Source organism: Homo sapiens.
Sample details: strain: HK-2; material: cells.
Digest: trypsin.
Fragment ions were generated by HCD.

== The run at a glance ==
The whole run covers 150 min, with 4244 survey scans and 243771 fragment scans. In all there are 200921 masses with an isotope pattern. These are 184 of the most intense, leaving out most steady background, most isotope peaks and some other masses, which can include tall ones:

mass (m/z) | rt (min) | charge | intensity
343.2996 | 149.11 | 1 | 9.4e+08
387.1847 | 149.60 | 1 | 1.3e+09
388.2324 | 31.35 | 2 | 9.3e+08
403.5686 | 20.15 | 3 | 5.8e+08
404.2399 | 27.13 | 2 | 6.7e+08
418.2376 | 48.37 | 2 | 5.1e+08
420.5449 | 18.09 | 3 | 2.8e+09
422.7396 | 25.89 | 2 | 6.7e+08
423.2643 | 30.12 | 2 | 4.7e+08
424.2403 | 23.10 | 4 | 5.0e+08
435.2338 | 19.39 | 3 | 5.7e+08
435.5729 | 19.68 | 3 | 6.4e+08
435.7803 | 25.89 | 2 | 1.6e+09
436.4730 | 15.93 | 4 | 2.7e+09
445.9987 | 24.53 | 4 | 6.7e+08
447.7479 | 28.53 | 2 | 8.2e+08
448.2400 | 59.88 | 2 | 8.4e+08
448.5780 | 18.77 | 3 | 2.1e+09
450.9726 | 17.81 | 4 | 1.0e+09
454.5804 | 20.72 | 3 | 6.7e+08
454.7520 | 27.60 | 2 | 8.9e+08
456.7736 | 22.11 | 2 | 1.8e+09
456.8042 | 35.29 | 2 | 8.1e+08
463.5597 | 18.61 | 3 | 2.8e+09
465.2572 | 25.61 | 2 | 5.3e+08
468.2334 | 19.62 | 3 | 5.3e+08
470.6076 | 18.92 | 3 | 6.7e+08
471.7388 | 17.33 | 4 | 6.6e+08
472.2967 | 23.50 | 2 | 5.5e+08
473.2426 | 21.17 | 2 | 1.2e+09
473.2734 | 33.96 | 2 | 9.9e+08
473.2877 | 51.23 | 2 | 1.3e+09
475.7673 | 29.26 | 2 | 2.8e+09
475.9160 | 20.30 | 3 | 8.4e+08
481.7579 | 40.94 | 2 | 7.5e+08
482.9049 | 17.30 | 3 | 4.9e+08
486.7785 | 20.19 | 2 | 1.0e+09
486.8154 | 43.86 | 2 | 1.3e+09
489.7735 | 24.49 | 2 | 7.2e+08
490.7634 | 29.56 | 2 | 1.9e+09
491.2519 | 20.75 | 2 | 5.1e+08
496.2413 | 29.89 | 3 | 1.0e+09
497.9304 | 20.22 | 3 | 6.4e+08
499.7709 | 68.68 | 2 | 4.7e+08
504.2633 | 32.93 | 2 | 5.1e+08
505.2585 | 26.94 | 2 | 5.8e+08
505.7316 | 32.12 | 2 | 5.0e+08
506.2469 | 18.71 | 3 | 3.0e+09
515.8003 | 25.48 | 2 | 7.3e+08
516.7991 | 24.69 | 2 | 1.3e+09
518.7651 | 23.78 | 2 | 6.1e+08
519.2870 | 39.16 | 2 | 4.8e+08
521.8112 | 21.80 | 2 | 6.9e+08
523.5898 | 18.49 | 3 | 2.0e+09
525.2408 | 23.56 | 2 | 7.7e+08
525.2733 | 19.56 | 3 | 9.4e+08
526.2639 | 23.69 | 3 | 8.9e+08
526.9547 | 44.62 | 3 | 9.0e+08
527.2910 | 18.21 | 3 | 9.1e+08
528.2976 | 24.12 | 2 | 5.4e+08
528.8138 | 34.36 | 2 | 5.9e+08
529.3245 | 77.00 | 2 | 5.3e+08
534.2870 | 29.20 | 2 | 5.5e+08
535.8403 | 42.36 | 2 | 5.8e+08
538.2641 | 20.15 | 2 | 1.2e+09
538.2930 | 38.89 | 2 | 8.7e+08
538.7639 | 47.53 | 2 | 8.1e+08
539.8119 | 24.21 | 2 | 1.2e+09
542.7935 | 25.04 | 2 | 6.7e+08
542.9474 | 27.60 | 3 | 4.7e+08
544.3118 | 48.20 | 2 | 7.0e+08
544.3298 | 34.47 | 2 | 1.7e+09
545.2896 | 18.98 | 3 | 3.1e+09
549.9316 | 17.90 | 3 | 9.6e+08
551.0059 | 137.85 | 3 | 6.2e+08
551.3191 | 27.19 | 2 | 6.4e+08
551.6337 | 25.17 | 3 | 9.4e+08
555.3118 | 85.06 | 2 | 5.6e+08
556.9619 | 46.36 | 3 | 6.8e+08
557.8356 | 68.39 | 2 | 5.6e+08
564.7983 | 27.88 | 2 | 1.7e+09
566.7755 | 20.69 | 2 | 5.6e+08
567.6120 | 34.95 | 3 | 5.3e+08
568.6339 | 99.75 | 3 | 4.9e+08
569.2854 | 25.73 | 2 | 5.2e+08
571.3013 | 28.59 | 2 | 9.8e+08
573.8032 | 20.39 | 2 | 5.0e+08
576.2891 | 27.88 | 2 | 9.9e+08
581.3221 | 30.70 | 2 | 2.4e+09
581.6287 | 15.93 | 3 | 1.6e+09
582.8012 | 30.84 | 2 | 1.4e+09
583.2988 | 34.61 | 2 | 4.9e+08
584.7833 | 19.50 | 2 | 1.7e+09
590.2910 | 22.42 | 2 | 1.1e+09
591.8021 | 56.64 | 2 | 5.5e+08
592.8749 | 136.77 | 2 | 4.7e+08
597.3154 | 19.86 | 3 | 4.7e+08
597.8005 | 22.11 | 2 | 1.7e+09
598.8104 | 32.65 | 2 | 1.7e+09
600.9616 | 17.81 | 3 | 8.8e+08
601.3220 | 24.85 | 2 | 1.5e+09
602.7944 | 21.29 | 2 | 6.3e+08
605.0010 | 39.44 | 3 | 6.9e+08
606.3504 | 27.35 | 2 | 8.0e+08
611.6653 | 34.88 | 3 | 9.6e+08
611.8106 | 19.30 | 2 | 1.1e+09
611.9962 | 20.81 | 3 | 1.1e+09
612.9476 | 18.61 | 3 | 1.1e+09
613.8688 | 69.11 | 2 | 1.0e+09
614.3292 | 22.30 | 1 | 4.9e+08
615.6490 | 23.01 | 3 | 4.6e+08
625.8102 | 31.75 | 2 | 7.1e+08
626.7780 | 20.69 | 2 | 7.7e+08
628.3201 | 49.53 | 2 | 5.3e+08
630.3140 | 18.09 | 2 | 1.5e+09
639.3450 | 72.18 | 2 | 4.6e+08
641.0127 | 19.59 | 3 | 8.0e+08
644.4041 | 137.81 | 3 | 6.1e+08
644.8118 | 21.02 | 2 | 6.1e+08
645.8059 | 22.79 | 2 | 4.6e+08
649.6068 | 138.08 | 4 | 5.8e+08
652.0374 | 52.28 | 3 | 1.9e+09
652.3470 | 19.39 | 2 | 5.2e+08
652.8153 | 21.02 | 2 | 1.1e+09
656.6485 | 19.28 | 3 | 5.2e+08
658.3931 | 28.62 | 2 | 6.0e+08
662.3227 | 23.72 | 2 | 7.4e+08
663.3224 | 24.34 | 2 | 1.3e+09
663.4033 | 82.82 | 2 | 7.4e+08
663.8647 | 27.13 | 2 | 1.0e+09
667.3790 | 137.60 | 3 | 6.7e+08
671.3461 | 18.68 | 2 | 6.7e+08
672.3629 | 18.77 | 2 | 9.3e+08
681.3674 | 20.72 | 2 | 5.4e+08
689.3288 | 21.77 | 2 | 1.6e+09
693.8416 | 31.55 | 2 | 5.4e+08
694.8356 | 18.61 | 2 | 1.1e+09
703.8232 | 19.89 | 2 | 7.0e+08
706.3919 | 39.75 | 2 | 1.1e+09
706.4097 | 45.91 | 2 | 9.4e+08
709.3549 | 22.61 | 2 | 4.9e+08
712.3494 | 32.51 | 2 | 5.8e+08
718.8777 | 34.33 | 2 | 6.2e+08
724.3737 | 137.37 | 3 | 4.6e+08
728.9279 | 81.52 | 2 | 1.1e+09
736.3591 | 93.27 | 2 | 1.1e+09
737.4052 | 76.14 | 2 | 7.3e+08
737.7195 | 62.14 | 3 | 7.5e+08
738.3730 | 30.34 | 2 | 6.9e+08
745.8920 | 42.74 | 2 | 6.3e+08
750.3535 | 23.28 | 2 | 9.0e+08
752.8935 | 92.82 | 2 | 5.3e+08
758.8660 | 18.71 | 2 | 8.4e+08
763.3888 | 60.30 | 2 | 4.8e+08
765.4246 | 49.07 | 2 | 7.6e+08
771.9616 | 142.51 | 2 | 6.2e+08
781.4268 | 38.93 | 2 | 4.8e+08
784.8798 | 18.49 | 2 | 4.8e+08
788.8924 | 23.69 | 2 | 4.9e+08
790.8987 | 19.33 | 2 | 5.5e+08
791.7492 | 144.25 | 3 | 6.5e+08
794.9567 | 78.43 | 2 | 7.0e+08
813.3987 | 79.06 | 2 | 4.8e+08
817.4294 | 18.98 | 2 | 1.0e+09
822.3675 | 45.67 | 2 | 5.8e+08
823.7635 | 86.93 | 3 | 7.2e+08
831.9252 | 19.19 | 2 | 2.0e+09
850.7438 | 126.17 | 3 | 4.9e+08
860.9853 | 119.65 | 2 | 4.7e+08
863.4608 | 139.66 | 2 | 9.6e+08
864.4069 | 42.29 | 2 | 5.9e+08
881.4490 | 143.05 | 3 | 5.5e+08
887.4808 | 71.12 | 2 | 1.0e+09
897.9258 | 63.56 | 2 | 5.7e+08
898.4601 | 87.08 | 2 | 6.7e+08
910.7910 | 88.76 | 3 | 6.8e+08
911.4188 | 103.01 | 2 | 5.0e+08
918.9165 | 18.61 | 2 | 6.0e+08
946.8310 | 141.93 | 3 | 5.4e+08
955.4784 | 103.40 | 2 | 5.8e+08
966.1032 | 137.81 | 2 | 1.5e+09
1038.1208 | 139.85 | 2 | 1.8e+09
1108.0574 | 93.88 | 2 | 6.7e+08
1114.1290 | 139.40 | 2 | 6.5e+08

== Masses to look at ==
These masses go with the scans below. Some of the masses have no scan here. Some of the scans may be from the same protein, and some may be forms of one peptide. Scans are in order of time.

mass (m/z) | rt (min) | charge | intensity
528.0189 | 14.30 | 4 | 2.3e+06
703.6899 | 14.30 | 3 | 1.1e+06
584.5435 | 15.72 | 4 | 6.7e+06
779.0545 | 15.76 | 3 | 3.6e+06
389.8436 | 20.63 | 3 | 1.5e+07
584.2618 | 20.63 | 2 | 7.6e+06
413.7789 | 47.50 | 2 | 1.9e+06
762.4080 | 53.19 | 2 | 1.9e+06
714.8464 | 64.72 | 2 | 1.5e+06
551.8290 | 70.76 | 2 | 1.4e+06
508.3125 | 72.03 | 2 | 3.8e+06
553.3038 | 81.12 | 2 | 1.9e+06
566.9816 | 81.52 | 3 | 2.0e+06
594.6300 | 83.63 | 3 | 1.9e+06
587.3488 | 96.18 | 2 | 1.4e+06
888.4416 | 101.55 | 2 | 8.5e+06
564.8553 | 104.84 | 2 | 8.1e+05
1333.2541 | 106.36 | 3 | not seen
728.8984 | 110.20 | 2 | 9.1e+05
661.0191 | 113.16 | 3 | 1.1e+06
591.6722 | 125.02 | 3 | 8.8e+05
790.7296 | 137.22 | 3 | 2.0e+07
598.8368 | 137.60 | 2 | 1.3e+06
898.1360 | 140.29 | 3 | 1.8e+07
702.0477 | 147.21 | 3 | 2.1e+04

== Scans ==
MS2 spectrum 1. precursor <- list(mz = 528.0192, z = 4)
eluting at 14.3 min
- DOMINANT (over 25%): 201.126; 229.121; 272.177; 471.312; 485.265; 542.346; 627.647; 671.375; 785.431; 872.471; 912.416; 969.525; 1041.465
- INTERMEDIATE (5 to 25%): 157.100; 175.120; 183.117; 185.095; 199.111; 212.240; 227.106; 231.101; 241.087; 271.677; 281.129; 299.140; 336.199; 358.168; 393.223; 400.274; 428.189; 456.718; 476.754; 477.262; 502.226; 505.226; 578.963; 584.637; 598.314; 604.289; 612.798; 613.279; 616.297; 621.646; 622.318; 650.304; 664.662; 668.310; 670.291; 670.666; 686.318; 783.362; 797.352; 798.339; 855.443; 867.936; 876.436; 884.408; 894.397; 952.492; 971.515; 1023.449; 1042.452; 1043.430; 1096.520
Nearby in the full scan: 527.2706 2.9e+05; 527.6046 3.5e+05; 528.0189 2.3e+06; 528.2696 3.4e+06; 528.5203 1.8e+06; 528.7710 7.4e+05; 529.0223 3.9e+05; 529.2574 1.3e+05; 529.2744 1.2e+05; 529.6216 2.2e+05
Rank 1: VEETDRPSPEPSNEAAKPR (prob. 99%)
Source protein: Opioid growth factor receptor-like protein 1 (OGFRL1, Q5TC84)
Assigned peaks:
175.120	y1 +R
272.177	y2 +P
400.274	y3 +K
471.312	y4 +A
542.346	y5 +A
271.677	y5++
671.375	y6 +E
336.199	y6++
785.431	y7 +N
393.223	y7++
872.471	y8 +S
969.525	y9 +P
485.265	y9++
598.314	y11++ +PE
876.436	y16++
584.637	y16+++
627.647	y17+++ +E
670.666	y18+++ +E
229.121	b2 +VE
358.168	b3 +E
855.443	y8-NH3
952.492	y9-NH3
476.754	y9-NH3++
867.936	y16-NH3++
201.126	a2
157.100	internal-PS-CO
185.095	internal-PS
199.111	internal-PE-CO
227.106	internal-PE
231.101	internal-ET
281.129	internal-PSN-H2O
299.140	internal-PSN

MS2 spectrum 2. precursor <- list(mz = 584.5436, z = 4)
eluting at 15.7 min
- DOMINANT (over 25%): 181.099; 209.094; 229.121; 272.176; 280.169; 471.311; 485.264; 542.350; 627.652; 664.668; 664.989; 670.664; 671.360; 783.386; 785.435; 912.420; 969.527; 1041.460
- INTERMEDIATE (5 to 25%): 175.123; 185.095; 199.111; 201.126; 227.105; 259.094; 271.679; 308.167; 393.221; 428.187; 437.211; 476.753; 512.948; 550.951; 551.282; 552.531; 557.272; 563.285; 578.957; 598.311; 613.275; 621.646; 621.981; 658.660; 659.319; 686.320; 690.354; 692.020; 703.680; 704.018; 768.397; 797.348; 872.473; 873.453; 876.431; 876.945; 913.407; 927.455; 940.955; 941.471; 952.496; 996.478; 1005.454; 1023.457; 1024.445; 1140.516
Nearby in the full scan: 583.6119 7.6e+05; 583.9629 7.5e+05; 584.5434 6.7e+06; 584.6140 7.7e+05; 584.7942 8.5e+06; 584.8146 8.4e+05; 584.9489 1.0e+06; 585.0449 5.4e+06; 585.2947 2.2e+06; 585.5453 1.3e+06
Against scan 1, the neutral mass is about 226.10 Da heavier. Shared peaks include that scan's y7++, y8, y9, y9++, y11++, y16++, y17+++ and y18+++.
Rank 1: EPVEETDRPSPEPSNEAAKPR (prob. 99%)
Source protein: Opioid growth factor receptor-like protein 1 (OGFRL1, Q5TC84)
Assigned peaks:
175.123	y1 +R
272.176	y2 +P
471.311	y4 +AK
542.350	y5 +A
271.679	y5++
785.435	y7 +NE
393.221	y7++
872.473	y8 +S
969.527	y9 +P
485.264	y9++
598.311	y11++ +PE
690.354	y13++ +PS
768.397	y14++ +R
550.951	y15+++ +D
876.431	y16++ +T
940.955	y17++ +E
627.652	y17+++
670.664	y18+++ +E
703.680	y19+++ +V
227.105	b2 +EP
1140.516	b10
952.496	y9-NH3
476.753	y9-NH3++
996.478	y18-H2O++
209.094	b2-H2O
308.167	b3-H2O
437.211	b4-H2O
1023.457	b19-H2O++
199.111	a2
185.095	internal-PS
201.126	internal-VE-CO
229.121	internal-VE
259.094	internal-EE
551.282	y15+++ 13C
704.018	y19+++ 13C

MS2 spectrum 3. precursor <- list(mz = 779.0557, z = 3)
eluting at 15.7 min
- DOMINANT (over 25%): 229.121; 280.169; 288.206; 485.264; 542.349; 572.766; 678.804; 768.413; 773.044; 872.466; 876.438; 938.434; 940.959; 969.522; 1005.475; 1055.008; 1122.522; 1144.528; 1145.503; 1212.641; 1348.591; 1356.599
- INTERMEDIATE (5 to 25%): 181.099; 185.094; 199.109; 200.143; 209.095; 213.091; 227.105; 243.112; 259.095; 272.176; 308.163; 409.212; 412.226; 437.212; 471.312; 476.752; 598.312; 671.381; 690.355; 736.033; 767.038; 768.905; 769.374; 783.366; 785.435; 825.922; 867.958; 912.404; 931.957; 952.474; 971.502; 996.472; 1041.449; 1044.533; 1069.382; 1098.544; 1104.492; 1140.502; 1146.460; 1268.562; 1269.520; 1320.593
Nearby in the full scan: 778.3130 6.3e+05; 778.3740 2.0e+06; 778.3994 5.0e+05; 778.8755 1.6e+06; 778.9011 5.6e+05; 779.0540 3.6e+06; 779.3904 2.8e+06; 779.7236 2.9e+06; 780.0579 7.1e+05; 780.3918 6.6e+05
The same neutral mass as scan 2, in a different charge state and at about the same time. The peaks in common include scan 2's y8, y9, y9++, y11++, y13++, y14++, y16++ and y17++.
Rank 1: EPVEETDRPSPEPSNEAAKPR (prob. 99%)
Source protein: Opioid growth factor receptor-like protein 1 (OGFRL1, Q5TC84)
Assigned peaks:
272.176	y2 +PR
471.312	y4 +AK
542.349	y5 +A
671.381	y6 +E
785.435	y7 +N
872.466	y8 +S
969.522	y9 +P
485.264	y9++
1098.544	y10 +E
598.312	y11++ +P
690.355	y13++ +PS
768.413	y14++ +R
825.922	y15++ +D
876.438	y16++ +T
940.959	y17++ +E
1005.475	y18++ +E
1055.008	y19++ +V
736.033	y20+++ +P
227.105	b2 +EP
1140.502	b10
952.474	y9-NH3
476.752	y9-NH3++
931.957	y17-H2O++
996.472	y18-H2O++
209.095	b2-H2O
308.163	b3-H2O
437.212	b4-H2O
938.434	b8-H2O
1122.522	b10-H2O
1348.591	b12-H2O
199.109	a2
773.044	precursor-H2O+++
185.094	internal-PS
200.143	internal-AK
229.121	internal-VE
259.095	internal-EE

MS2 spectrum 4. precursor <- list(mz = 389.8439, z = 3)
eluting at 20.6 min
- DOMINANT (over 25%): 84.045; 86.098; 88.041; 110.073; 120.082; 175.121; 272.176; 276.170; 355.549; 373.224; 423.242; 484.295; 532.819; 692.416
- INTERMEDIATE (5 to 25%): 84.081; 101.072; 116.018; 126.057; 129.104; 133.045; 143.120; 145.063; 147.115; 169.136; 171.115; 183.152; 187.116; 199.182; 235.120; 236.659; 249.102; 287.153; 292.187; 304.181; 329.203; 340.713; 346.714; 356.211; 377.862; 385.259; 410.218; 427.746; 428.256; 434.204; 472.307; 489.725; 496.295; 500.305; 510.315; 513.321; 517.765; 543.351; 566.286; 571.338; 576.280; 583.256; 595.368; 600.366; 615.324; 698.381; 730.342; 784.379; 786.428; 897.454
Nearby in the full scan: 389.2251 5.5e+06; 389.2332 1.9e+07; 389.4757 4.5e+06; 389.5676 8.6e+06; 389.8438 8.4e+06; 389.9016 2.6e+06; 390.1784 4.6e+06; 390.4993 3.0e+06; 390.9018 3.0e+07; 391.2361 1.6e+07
Rank 1: DGQHFC[+57.0215]FTR (prob. 99%)
Source protein: Aldehyde dehydrogenase X, mitochondrial (ALDH1B1, P30837)
Assigned peaks:
175.121	y1 +R
276.170	y2 +T
423.242	y3 +F
730.342	y5 +FC[+57.0215]
434.204	y6++ +H
489.725	y7-NH3++
88.041	a1
145.063	a2
84.045	immonium Q-NH3
101.072	immonium Q
110.073	immonium H
120.082	immonium F
133.045	immonium C(cam)

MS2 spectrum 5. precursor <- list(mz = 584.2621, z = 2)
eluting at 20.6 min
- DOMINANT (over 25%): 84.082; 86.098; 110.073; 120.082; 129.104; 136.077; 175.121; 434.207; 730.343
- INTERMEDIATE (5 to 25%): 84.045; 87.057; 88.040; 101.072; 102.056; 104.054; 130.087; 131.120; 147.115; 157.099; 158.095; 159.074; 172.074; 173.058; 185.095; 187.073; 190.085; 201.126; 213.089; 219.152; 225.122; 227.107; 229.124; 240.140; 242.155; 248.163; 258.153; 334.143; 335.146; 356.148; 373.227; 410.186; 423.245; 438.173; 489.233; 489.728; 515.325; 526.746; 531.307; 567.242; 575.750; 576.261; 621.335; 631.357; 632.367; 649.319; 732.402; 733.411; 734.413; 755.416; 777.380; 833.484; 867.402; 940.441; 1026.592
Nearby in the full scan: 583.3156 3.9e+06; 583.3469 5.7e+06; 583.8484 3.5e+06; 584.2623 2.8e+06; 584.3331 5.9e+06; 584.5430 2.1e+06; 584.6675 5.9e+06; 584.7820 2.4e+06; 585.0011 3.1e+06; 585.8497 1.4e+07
The same neutral mass as scan 4, at another charge and at about the same time. Shared peaks include scan 4's y1, y5 and y6++.
Rank 1: DGQHFC[+57.0215]FTR (prob. 99%)
Source protein: Aldehyde dehydrogenase X, mitochondrial (ALDH1B1, P30837)
Assigned peaks:
175.121	y1 +R
730.343	y5
867.402	y6 +H
434.207	y6++
526.746	y8++ +GQ
173.058	b2 +DG
158.095	y1-NH3
489.233	y7-H2O++
567.242	b5-H2O
88.040	a1
575.750	precursor-NH3++
84.045	immonium Q-NH3
101.072	immonium Q
110.073	immonium H
120.082	immonium F

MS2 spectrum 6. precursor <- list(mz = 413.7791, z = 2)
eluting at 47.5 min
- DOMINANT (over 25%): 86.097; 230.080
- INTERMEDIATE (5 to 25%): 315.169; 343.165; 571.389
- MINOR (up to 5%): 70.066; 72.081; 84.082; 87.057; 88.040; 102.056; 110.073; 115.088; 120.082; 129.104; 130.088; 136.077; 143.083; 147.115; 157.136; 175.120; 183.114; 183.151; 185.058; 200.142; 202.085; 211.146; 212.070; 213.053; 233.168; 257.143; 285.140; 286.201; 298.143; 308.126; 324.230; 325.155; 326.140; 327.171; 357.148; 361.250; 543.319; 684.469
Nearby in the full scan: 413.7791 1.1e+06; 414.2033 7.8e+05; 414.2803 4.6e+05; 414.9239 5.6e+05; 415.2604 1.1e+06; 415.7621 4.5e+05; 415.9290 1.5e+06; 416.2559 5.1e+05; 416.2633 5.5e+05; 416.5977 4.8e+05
Rank 1: AALPLLTK (prob. 60%)
Source protein: Myb-binding protein 1A (MYBBP1A, Q9BQG0), if the peptide is right
Assigned peaks:
147.115	y1 +K
361.250	y3 +LT
571.389	y5 +PL
286.201	y5++
684.469	y6 +L
143.083	b2 +AA
129.104	y1-H2O
130.088	y1-NH3
115.088	a2
324.230	internal-LPL
70.066	immonium P
84.082	immonium K-NH3
86.097	immonium L/I

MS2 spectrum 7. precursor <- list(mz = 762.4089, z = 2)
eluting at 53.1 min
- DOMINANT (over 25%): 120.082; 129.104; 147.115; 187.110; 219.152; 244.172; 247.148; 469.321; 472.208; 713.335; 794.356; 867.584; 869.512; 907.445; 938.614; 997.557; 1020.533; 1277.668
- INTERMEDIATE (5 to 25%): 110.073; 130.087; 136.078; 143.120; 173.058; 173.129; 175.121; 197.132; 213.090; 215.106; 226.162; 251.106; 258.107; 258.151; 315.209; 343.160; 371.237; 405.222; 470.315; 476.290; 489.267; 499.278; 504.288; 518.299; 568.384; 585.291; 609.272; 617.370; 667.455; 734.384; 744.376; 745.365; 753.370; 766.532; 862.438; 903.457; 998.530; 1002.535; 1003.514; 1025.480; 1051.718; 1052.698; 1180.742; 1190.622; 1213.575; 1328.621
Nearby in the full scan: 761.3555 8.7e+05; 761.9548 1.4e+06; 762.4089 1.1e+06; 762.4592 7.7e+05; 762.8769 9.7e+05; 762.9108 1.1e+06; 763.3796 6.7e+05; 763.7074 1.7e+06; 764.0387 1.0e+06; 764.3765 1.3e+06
Rank 1: FVSGLLIGQC[+57.0215]SSQK (prob. 99%)
Source protein: Protein odr-4 homolog (ODR4, Q5SWX8)
Assigned peaks:
147.115	y1 +K
609.272	y5
794.356	y7 +GQ
907.445	y8 +I
1020.533	y9 +L
1190.622	y11 +GL
1277.668	y12 +S
247.148	b2 +FV
504.288	b5 +SGL
617.370	b6 +L
129.104	y1-H2O
130.087	y1-NH3
258.151	y2-NH3
219.152	a2
476.290	a5
120.082	immonium F

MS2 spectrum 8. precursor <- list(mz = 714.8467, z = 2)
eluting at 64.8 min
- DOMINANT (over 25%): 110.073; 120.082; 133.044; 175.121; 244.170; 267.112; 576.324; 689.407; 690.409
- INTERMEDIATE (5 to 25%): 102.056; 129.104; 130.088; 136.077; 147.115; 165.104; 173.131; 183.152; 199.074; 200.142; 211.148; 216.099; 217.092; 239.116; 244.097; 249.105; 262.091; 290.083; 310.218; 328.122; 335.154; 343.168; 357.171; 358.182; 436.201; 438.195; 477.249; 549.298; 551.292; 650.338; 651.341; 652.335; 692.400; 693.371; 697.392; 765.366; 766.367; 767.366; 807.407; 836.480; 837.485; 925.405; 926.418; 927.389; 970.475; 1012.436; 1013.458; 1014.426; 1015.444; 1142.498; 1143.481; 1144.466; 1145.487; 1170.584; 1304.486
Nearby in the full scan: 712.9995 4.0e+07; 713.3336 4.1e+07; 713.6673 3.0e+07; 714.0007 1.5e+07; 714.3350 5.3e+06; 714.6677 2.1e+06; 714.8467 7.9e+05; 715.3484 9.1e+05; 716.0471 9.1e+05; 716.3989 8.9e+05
Rank 1: EESIYNEFLER (prob. 85%)
Source protein: Aldehyde dehydrogenase X, mitochondrial (ALDH1B1, P30837)
Assigned peaks:
175.121	y1 +R
693.371	y5
807.407	y6 +N
970.475	y7 +Y
1170.584	y9 +SI
1012.436	b8
102.056	a1
120.082	immonium F
136.077	immonium Y

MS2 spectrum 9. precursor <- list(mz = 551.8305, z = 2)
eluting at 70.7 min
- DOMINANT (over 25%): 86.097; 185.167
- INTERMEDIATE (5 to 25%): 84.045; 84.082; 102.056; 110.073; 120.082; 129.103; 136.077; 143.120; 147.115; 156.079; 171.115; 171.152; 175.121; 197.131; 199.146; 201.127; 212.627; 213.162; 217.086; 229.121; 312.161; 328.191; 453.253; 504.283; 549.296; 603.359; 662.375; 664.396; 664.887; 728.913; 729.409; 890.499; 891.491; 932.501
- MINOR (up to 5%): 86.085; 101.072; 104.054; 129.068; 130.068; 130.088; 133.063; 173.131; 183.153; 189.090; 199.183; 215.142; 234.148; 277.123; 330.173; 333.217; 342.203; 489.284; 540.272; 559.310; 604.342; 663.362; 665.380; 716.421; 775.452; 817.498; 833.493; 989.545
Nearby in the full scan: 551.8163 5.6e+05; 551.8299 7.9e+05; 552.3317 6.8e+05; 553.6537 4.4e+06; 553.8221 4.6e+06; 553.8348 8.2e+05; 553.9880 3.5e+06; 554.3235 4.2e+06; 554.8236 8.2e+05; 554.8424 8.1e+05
Rank 1: LVDILSEVSK (prob. 99%)
Source protein: Myb-binding protein 1A (MYBBP1A, Q9BQG0)
Assigned peaks:
147.115	y1 +K
234.148	y2 +S
333.217	y3 +V
549.296	y5 +SE
662.375	y6 +L
775.452	y7 +I
890.499	y8 +D
989.545	y9 +V
213.162	b2 +LV
328.191	b3 +D
129.103	y1-H2O
130.088	y1-NH3
185.167	a2
173.131	internal-LS-CO
189.090	internal-SE-CO
201.127	internal-LS
217.086	internal-SE
229.121	internal-DI
312.161	internal-LSE-H2O
330.173	internal-LSE
84.045	immonium E-H2O
84.082	immonium K-NH3
86.097	immonium L/I
102.056	immonium E

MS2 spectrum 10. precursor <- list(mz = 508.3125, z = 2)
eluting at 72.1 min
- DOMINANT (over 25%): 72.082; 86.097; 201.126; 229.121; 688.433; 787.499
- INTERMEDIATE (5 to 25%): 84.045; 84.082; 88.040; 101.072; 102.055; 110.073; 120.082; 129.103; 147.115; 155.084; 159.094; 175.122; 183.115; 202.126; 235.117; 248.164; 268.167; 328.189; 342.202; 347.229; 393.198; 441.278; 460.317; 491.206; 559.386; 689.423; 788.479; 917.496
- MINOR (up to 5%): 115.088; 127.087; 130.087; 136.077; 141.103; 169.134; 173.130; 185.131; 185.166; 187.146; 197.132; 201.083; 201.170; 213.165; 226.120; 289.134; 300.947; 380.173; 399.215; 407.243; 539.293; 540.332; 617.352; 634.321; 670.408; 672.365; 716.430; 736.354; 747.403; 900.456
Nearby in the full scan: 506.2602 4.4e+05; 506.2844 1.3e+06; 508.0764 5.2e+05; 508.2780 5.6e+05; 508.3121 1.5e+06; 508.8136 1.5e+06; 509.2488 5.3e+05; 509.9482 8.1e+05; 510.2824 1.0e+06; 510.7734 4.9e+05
Rank 1: DLVEVLVTK (prob. 99%)
Source protein: Myb-binding protein 1A (MYBBP1A, Q9BQG0)
Assigned peaks:
147.115	y1 +K
248.164	y2 +T
347.229	y3 +V
460.317	y4 +L
559.386	y5 +V
688.433	y6 +E
787.499	y7 +V
229.121	b2 +DL
328.189	b3 +V
129.103	y1-H2O
130.087	y1-NH3
670.408	y6-H2O
88.040	a1
201.126	a2
441.278	internal-LVEV
72.082	immonium V
84.045	immonium E-H2O
84.082	immonium K-NH3
86.097	immonium L/I
102.055	immonium E

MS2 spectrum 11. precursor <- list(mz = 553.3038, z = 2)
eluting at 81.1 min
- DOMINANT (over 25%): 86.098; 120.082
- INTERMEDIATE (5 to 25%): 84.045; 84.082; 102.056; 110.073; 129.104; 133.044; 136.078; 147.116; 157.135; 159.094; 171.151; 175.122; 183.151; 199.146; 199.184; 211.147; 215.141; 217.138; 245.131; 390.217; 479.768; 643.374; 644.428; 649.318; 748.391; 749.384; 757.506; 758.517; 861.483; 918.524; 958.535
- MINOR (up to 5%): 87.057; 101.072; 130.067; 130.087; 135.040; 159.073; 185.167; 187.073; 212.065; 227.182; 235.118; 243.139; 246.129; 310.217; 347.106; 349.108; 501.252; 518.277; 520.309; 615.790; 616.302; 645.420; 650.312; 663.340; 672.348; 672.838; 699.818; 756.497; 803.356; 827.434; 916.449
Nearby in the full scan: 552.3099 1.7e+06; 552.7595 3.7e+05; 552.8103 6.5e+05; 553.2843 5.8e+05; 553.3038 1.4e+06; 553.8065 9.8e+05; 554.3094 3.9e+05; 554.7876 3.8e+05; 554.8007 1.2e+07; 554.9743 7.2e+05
Rank 1: FPLVMQGWK (prob. 99%)
Source protein: Aldehyde dehydrogenase X, mitochondrial (ALDH1B1, P30837)
Assigned peaks:
147.116	y1 +K
390.217	y3 +GW
518.277	y4 +Q
649.318	y5 +M
748.391	y6 +V
958.535	y8 +PL
479.768	y8++
245.131	b2 +FP
129.104	y1-H2O
130.087	y1-NH3
501.252	y4-NH3
217.138	a2
183.151	internal-PL-CO
211.147	internal-PL
310.217	internal-PLV
84.045	immonium Q-NH3
84.082	immonium K-NH3
86.098	immonium L/I
101.072	immonium Q
120.082	immonium F
159.094	immonium W

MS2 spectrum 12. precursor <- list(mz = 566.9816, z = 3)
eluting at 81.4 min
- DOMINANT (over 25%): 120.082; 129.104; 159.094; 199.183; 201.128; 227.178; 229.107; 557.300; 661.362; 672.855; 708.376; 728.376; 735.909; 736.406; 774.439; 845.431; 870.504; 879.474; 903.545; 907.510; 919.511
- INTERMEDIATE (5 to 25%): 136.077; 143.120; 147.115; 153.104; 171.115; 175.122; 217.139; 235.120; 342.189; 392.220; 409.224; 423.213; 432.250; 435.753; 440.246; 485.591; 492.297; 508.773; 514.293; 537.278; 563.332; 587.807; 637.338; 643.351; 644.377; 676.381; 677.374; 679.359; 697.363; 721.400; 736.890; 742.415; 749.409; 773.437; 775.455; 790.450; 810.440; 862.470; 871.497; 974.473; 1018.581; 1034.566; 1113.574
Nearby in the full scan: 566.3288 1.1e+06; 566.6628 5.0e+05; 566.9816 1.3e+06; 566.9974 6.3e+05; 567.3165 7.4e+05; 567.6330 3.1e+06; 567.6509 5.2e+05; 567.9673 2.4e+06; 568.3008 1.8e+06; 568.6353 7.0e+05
Rank 1: KNEGLTWPELVIGDK (prob. 90%)
Source protein: NudC domain-containing protein 1 (NUDCD1, Q96RS6)
Assigned peaks:
147.115	y1 +K
432.250	y4 +IGD
773.437	y7 +ELV
870.504	y8 +P
435.753	y8++
643.351	b6
129.104	y1-H2O
514.293	y5-NH3
159.094	immonium W

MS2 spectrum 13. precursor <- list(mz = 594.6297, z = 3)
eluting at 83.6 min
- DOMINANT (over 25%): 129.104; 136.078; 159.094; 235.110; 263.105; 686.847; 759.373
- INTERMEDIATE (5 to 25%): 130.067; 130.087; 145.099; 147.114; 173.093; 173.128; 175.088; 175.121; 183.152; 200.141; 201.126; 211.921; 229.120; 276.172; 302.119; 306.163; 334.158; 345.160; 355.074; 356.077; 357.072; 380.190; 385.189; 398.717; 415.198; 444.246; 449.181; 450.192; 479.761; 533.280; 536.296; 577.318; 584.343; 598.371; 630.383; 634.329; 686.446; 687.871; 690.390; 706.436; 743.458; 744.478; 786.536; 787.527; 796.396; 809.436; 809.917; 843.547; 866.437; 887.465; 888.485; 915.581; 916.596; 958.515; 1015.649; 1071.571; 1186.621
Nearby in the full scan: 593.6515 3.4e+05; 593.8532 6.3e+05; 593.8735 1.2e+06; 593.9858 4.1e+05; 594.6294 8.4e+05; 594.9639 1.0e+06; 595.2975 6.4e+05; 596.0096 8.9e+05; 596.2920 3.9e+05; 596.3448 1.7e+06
Rank 1: DFFWDIAKPEQETR (prob. 99%)
Source protein: Myb-binding protein 1A (MYBBP1A, Q9BQG0)
Assigned peaks:
175.121	y1 +R
276.172	y2 +T
533.280	y4 +QE
759.373	y6 +PE
380.190	y6++
887.465	y7 +K
444.246	y7++
958.515	y8 +A
479.761	y8++
536.296	y9++ +I
1186.621	y10 +D
686.847	y11++ +W
263.105	b2 +DF
235.110	a2
159.094	immonium W

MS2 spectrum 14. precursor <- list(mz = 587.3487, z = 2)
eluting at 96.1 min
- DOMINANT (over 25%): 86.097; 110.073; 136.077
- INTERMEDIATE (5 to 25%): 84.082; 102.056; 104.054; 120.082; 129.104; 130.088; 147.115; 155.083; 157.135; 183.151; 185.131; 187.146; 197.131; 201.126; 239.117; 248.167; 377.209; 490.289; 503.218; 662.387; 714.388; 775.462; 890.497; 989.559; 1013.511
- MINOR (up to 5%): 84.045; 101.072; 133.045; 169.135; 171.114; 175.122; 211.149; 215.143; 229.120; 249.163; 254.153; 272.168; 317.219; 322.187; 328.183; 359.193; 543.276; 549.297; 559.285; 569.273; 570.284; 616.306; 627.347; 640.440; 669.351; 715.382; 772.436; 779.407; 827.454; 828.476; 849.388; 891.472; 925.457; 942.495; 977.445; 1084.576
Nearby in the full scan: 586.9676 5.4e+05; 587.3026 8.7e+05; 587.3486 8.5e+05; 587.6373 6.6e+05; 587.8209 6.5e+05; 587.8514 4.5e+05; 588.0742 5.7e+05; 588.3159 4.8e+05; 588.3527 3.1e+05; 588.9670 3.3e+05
Relative to scan 9, the neutral mass is about 71.04 Da heavier. The peaks in common include that scan's y1, y5, y6, y7, y8 and y9.
Rank 1: ALVDILSEVSK (prob. 99%)
Source protein: Myb-binding protein 1A (MYBBP1A, Q9BQG0)
Assigned peaks:
147.115	y1 +K
549.297	y5
662.387	y6 +L
775.462	y7 +I
890.497	y8 +D
989.559	y9 +V
185.131	b2 +AL
129.104	y1-H2O
130.088	y1-NH3
157.135	a2
84.045	immonium E-H2O
84.082	immonium K-NH3
86.097	immonium L/I
102.056	immonium E

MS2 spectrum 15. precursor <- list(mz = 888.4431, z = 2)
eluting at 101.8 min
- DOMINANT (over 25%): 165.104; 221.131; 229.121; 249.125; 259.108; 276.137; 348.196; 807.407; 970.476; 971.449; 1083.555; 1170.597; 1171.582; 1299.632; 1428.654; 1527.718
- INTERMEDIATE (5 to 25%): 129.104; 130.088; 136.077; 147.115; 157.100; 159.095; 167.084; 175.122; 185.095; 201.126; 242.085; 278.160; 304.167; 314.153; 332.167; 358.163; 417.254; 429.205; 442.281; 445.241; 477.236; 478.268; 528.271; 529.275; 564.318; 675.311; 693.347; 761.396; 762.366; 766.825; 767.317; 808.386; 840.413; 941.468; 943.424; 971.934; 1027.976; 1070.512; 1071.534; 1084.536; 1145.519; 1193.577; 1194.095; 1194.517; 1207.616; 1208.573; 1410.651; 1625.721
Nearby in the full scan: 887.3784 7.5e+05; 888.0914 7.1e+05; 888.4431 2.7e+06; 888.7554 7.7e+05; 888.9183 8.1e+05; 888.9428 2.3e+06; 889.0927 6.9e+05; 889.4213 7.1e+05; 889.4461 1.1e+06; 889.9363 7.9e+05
Against scan 8, the neutral mass is about 347.19 Da heavier. Recurring here: scan 8's y1, y6, y7 and y9.
Rank 1: TFVEESIYNEFLER (prob. 99%)
Source protein: Aldehyde dehydrogenase X, mitochondrial (ALDH1B1, P30837)
Assigned peaks:
175.122	y1 +R
304.167	y2 +E
417.254	y3 +L
564.318	y4 +F
693.347	y5 +E
807.407	y6 +N
970.476	y7 +Y
1083.555	y8 +I
1170.597	y9 +S
1299.632	y10 +E
1428.654	y11 +E
1527.718	y12 +V
249.125	b2 +TF
348.196	b3 +V
477.236	b4 +E
1410.651	y11-H2O
675.311	b6-H2O
1194.517	b10-H2O
221.131	a2
201.126	internal-SI
229.121	internal-VE
358.163	internal-VEE
136.077	immonium Y

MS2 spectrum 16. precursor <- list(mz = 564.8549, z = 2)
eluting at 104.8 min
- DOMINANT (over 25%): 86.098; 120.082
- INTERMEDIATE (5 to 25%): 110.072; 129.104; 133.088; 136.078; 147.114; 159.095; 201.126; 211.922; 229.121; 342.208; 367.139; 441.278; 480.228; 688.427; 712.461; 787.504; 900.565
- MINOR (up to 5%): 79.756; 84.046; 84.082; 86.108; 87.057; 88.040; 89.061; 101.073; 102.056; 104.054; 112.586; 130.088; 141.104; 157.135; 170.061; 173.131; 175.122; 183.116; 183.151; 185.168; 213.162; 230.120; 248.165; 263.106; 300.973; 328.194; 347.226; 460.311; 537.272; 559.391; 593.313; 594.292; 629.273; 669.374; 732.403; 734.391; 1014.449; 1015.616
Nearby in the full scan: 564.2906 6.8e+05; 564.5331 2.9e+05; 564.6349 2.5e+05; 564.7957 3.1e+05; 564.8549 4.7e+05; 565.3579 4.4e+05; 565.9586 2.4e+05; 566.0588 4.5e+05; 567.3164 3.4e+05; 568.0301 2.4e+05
Against scan 10, the neutral mass is about 113.08 Da heavier. Recurring here: scan 10's y1, y2, y3, y4, y5, y6 and y7. Moved by the same mass: that scan's b2 to 342.208 (b3 here), b3 to 441.278 (b4 here).
Rank 1: LDLVEVLVTK (prob. 99%)
Source protein: Myb-binding protein 1A (MYBBP1A, Q9BQG0)
Assigned peaks:
147.114	y1 +K
248.165	y2 +T
347.226	y3 +V
460.311	y4 +L
559.391	y5 +V
688.427	y6 +E
787.504	y7 +V
900.565	y8 +L
1015.616	y9 +D
229.121	b2 +LD
342.208	b3 +L
441.278	b4 +V
669.374	b6 +EV
129.104	y1-H2O
130.088	y1-NH3
201.126	a2
185.168	internal-LV-CO
213.162	internal-LV
84.046	immonium E-H2O
84.082	immonium K-NH3
86.098	immonium L/I
88.040	immonium D
102.056	immonium E

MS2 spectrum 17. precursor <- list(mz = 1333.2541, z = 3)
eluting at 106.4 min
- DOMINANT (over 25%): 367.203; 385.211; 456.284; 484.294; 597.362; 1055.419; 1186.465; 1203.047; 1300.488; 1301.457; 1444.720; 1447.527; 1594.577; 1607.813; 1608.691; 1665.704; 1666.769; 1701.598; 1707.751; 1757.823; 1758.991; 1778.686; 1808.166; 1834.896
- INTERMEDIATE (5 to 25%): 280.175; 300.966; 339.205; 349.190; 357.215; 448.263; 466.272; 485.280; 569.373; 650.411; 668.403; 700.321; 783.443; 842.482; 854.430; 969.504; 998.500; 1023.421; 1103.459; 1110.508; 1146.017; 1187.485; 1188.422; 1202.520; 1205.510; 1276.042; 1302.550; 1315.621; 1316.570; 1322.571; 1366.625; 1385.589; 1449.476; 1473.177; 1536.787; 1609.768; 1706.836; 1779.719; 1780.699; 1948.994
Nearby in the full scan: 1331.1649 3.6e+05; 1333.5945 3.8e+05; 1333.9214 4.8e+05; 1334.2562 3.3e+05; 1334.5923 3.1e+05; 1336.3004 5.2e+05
Rank 1: SPSIVLADADMEHAVEQC[+57.0215]HEALFFNMGQC[+57.0215]C[+57.0215]C[+57.0215]AGSR (prob. 90%)
Source protein: Aldehyde dehydrogenase X, mitochondrial (ALDH1B1, P30837)
Assigned peaks:
1300.488	y11
1447.527	y12 +F
1594.577	y13 +F
1316.570	y22++
385.211	b4
597.362	b6 +VL
668.403	b7 +A
783.443	b8 +D
969.504	b10 +AD
1366.625	b13 +MEH
1110.508	b20++
1146.017	b21++ +A
367.203	b4-H2O
466.272	b5-H2O
357.215	a4
569.373	a6

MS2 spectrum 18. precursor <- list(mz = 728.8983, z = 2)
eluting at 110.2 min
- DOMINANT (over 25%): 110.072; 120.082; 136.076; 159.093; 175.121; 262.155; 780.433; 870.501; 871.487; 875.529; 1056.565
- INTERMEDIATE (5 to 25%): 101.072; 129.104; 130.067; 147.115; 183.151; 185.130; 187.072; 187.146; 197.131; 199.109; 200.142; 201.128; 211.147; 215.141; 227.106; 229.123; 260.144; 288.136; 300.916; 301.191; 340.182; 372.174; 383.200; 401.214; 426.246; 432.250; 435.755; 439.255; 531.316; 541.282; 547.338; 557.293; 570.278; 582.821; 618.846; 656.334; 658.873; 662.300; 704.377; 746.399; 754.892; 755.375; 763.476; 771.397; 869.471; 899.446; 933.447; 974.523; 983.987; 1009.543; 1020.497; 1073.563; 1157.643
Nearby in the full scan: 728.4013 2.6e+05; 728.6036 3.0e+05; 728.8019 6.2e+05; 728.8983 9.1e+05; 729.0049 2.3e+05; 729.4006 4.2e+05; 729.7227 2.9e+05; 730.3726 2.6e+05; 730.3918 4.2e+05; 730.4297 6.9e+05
Relative to scan 12, the neutral mass is about 242.14 Da lighter. Recurring here: that scan's y1, y4, y8 and y8++. Moved by the same mass: that scan's b6 to 401.214 (b4 here).
Rank 1: EGLTWPELVIGDK (prob. 99%)
Source protein: NudC domain-containing protein 1 (NUDCD1, Q96RS6)
Assigned peaks:
147.115	y1 +K
432.250	y4 +IGD
531.316	y5 +V
870.501	y8 +PEL
435.755	y8++
1056.565	y9 +W
1157.643	y10 +T
187.072	b2 +EG
401.214	b4 +LT
129.104	y1-H2O
383.200	b4-H2O
159.093	immonium W

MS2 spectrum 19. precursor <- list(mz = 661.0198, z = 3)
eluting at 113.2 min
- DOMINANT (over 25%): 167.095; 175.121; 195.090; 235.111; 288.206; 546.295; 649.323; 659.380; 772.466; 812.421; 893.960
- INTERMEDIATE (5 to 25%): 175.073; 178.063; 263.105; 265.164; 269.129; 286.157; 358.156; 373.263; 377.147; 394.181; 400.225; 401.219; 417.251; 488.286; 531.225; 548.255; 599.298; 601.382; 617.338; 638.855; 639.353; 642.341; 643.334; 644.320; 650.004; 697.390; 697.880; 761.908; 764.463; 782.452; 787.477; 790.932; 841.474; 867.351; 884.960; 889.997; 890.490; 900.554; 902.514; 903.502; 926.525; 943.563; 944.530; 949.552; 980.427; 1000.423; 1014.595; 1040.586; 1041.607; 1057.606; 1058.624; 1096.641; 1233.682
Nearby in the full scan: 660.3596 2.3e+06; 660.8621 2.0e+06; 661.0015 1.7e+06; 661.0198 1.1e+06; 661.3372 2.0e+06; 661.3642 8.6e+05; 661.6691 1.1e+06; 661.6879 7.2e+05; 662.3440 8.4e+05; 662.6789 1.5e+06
Rank 1: DSPTALYHFNASLYLLR (prob. 85%)
Source protein: Myb-binding protein 1A (MYBBP1A, Q9BQG0)
Assigned peaks:
175.121	y1 +R
288.206	y2 +L
764.463	y6
949.552	y8 +NA
1096.641	y9 +F
1233.682	y10 +H
617.338	y10++
790.932	y13++ +ALY
841.474	y14++ +T
889.997	y15++ +P
175.073	a2

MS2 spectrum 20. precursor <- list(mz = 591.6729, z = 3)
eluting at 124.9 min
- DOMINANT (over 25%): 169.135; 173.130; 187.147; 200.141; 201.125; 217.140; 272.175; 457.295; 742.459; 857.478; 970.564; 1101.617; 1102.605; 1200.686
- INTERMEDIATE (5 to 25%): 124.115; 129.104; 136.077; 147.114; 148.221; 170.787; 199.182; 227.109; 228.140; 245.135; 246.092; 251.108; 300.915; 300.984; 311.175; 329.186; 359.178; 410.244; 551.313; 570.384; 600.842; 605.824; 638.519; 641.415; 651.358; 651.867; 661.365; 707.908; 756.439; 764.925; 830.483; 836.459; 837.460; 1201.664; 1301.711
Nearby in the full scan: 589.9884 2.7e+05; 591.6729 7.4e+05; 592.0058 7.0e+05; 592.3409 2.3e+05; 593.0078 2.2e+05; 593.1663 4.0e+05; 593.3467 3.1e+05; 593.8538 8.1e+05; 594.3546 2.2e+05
Rank 1: IMNLTVMLDTALGKPR (prob. 99%)
Source protein: NudC domain-containing protein 1 (NUDCD1, Q96RS6)
Assigned peaks:
272.175	y2 +PR
457.295	y4 +GK
570.384	y5 +L
641.415	y6 +A
742.459	y7 +T
857.478	y8 +D
970.564	y9 +L
1101.617	y10 +M
551.313	y10++
1200.686	y11 +V
600.842	y11++
1301.711	y12 +T
651.358	y12++
707.908	y13++ +L
764.925	y14++ +N
245.135	b2 +IM
359.178	b3 +N
217.140	a2
173.130	internal-TV-CO
201.125	internal-TV
246.092	internal-MN
311.175	internal-NLT-H2O
329.186	internal-NLT

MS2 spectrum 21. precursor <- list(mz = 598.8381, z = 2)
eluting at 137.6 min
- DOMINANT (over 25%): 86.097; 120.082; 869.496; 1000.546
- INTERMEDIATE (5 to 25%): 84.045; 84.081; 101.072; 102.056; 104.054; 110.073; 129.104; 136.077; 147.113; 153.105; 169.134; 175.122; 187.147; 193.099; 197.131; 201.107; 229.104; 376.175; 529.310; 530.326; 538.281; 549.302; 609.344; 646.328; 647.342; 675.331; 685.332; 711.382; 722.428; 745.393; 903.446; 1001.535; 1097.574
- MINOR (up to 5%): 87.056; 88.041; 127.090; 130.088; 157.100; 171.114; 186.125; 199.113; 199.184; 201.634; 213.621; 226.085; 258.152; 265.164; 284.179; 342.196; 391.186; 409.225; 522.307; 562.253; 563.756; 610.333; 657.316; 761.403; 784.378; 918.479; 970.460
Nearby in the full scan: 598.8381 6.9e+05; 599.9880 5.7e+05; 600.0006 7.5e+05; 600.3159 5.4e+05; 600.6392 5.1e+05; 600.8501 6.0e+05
Rank 1: VPMFLSLFSR (prob. 99%)
Source protein: Myb-binding protein 1A (MYBBP1A, Q9BQG0)
Assigned peaks:
175.122	y1 +R
409.225	y3 +FS
522.307	y4 +L
609.344	y5 +S
722.428	y6 +L
869.496	y7 +F
1000.546	y8 +M
549.302	y9++ +P
197.131	b2 +VP
169.134	a2
201.107	internal-PM-CO
229.104	internal-PM
376.175	internal-PMF
86.097	immonium L/I
104.054	immonium M
120.082	immonium F

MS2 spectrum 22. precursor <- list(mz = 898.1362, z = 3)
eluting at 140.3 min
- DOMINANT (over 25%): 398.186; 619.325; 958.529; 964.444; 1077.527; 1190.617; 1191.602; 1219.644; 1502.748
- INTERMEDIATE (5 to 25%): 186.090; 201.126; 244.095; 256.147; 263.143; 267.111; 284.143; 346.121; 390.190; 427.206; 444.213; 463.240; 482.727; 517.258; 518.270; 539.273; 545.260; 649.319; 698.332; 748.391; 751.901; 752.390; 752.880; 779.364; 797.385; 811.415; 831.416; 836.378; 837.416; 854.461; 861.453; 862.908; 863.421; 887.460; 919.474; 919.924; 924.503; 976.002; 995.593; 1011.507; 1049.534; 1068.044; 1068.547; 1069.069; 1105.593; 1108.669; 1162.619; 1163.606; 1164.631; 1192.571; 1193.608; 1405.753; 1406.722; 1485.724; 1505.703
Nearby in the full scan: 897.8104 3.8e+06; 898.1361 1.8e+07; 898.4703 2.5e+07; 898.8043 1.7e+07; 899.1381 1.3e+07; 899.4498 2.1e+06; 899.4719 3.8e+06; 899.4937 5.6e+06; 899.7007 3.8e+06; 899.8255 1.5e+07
Against scan 11, the neutral mass is about 1586.79 Da heavier. Recurring here: that scan's y4, y5, y6 and y8.
Rank 1: HEPVGVC[+57.0215]GQIIPWNFPLVMQGWK (prob. 99%)
Source protein: Aldehyde dehydrogenase X, mitochondrial (ALDH1B1, P30837)
Assigned peaks:
518.270	y4
649.319	y5 +M
748.391	y6 +V
958.529	y8 +PL
1105.593	y9 +F
1219.644	y10 +N
1502.748	y12 +PW
751.901	y12++
267.111	b2 +HE
463.240	b4 +PV
619.325	b6 +GV
779.364	b7 +C[+57.0215]
390.190	b7++
836.378	b8 +G
964.444	b9 +Q
482.727	b9++
1077.527	b10 +I
539.273	b10++
1190.617	b11 +I
1485.724	y12-NH3
1049.534	a10
1162.619	a11
186.090	internal-GQ
256.147	internal-PW-CO
284.143	internal-PW
346.121	internal-C[+57.0215]GQ
398.186	internal-PWN
545.260	internal-PWNF

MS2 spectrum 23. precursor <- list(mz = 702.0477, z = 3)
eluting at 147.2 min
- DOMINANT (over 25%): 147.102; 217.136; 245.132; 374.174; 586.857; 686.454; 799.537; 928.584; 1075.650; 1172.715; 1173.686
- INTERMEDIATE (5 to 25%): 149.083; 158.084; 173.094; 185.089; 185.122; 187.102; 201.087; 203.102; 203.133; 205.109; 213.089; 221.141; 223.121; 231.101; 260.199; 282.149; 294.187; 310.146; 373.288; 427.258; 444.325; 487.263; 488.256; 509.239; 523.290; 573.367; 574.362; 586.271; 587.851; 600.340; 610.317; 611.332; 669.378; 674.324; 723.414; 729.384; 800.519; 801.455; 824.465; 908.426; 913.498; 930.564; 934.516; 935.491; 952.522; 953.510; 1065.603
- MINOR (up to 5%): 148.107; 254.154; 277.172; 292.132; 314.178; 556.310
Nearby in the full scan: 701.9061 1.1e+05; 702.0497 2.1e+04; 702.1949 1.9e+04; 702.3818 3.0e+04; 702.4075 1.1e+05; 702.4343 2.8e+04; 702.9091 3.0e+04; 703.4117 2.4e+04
Rank 1: EAVSSAFFSLLQTLSTQFK (prob. 90%)
Source protein: Myb-binding protein 1A (MYBBP1A, Q9BQG0)
Assigned peaks:
294.187	y2 +FK
523.290	y4 +TQ
610.317	y5 +S
723.414	y6 +L
824.465	y7 +T
952.522	y8 +Q
1065.603	y9 +L
201.087	b2 +EA
934.516	y8-H2O
935.491	y8-NH3
282.149	b3-H2O
674.324	b7-H2O
908.426	b9-H2O
173.094	a2
Probable second peptide in the scan: ETPFELIEALLK, 2+, precursor 701.91. Ions: b2 231.101, y2 260.199, y3 373.288, y4 444.325, y5 573.367, y6 686.454, y7 799.537, y8 928.584, y9 1075.650

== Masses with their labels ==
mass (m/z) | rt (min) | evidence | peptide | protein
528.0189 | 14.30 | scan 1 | VEETDRPSPEPSNEAAKPR | OGFRL1
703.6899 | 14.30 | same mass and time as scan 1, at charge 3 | VEETDRPSPEPSNEAAKPR | OGFRL1
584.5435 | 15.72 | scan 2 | EPVEETDRPSPEPSNEAAKPR | OGFRL1
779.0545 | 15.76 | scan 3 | EPVEETDRPSPEPSNEAAKPR | OGFRL1
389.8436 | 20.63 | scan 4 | DGQHFC[+57.0215]FTR | ALDH1B1
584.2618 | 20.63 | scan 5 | DGQHFC[+57.0215]FTR | ALDH1B1
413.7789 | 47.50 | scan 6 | AALPLLTK (uncertain) | MYBBP1A, if the peptide is right
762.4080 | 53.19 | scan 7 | FVSGLLIGQC[+57.0215]SSQK | ODR4
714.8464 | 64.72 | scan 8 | EESIYNEFLER | ALDH1B1
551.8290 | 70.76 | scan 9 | LVDILSEVSK | MYBBP1A
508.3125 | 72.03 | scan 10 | DLVEVLVTK | MYBBP1A
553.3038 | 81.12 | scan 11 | FPLVMQGWK | ALDH1B1
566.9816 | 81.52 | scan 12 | KNEGLTWPELVIGDK | NUDCD1
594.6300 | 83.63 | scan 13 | DFFWDIAKPEQETR | MYBBP1A
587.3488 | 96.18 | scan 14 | ALVDILSEVSK | MYBBP1A
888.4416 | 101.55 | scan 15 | TFVEESIYNEFLER | ALDH1B1
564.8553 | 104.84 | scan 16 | LDLVEVLVTK | MYBBP1A
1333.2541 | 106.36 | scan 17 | SPSIVLADADMEHAVEQC[+57.0215]HEALFFNMGQC[+57.0215]C[+57.0215]C[+57.0215]AGSR | ALDH1B1
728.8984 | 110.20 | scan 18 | EGLTWPELVIGDK | NUDCD1
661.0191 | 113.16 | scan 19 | DSPTALYHFNASLYLLR | MYBBP1A
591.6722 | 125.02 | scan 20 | IMNLTVMLDTALGKPR | NUDCD1
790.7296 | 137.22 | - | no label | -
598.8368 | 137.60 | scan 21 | VPMFLSLFSR | MYBBP1A
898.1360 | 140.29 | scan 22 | HEPVGVC[+57.0215]GQIIPWNFPLVMQGWK | ALDH1B1
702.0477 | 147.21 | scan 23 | EAVSSAFFSLLQTLSTQFK | MYBBP1A

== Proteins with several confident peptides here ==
- Scans 1, 2 and 3: 2 peptides of Opioid growth factor receptor-like protein 1 (OGFRL1, Q5TC84). These scans cover residues 372-392 of its 451 residues.
- Scans 4, 5, 8, 11, 15, 17 and 22: 6 peptides of Aldehyde dehydrogenase X, mitochondrial (ALDH1B1, P30837). These scans cover residues 164-195 and 290-338 of its 517 residues.
- Scans 9, 10, 13, 14, 16, 19, 21 and 23: 8 peptides of Myb-binding protein 1A (MYBBP1A, Q9BQG0). These scans cover residues 37-50, 180-190, 511-529, 829-838, 916-932 and 995-1004 of its 1328 residues. Scan 6 may belong here too.
- Scans 12, 18 and 20: 3 peptides of NudC domain-containing protein 1 (NUDCD1, Q96RS6). These scans cover residues 84-99 and 351-365 of its 583 residues.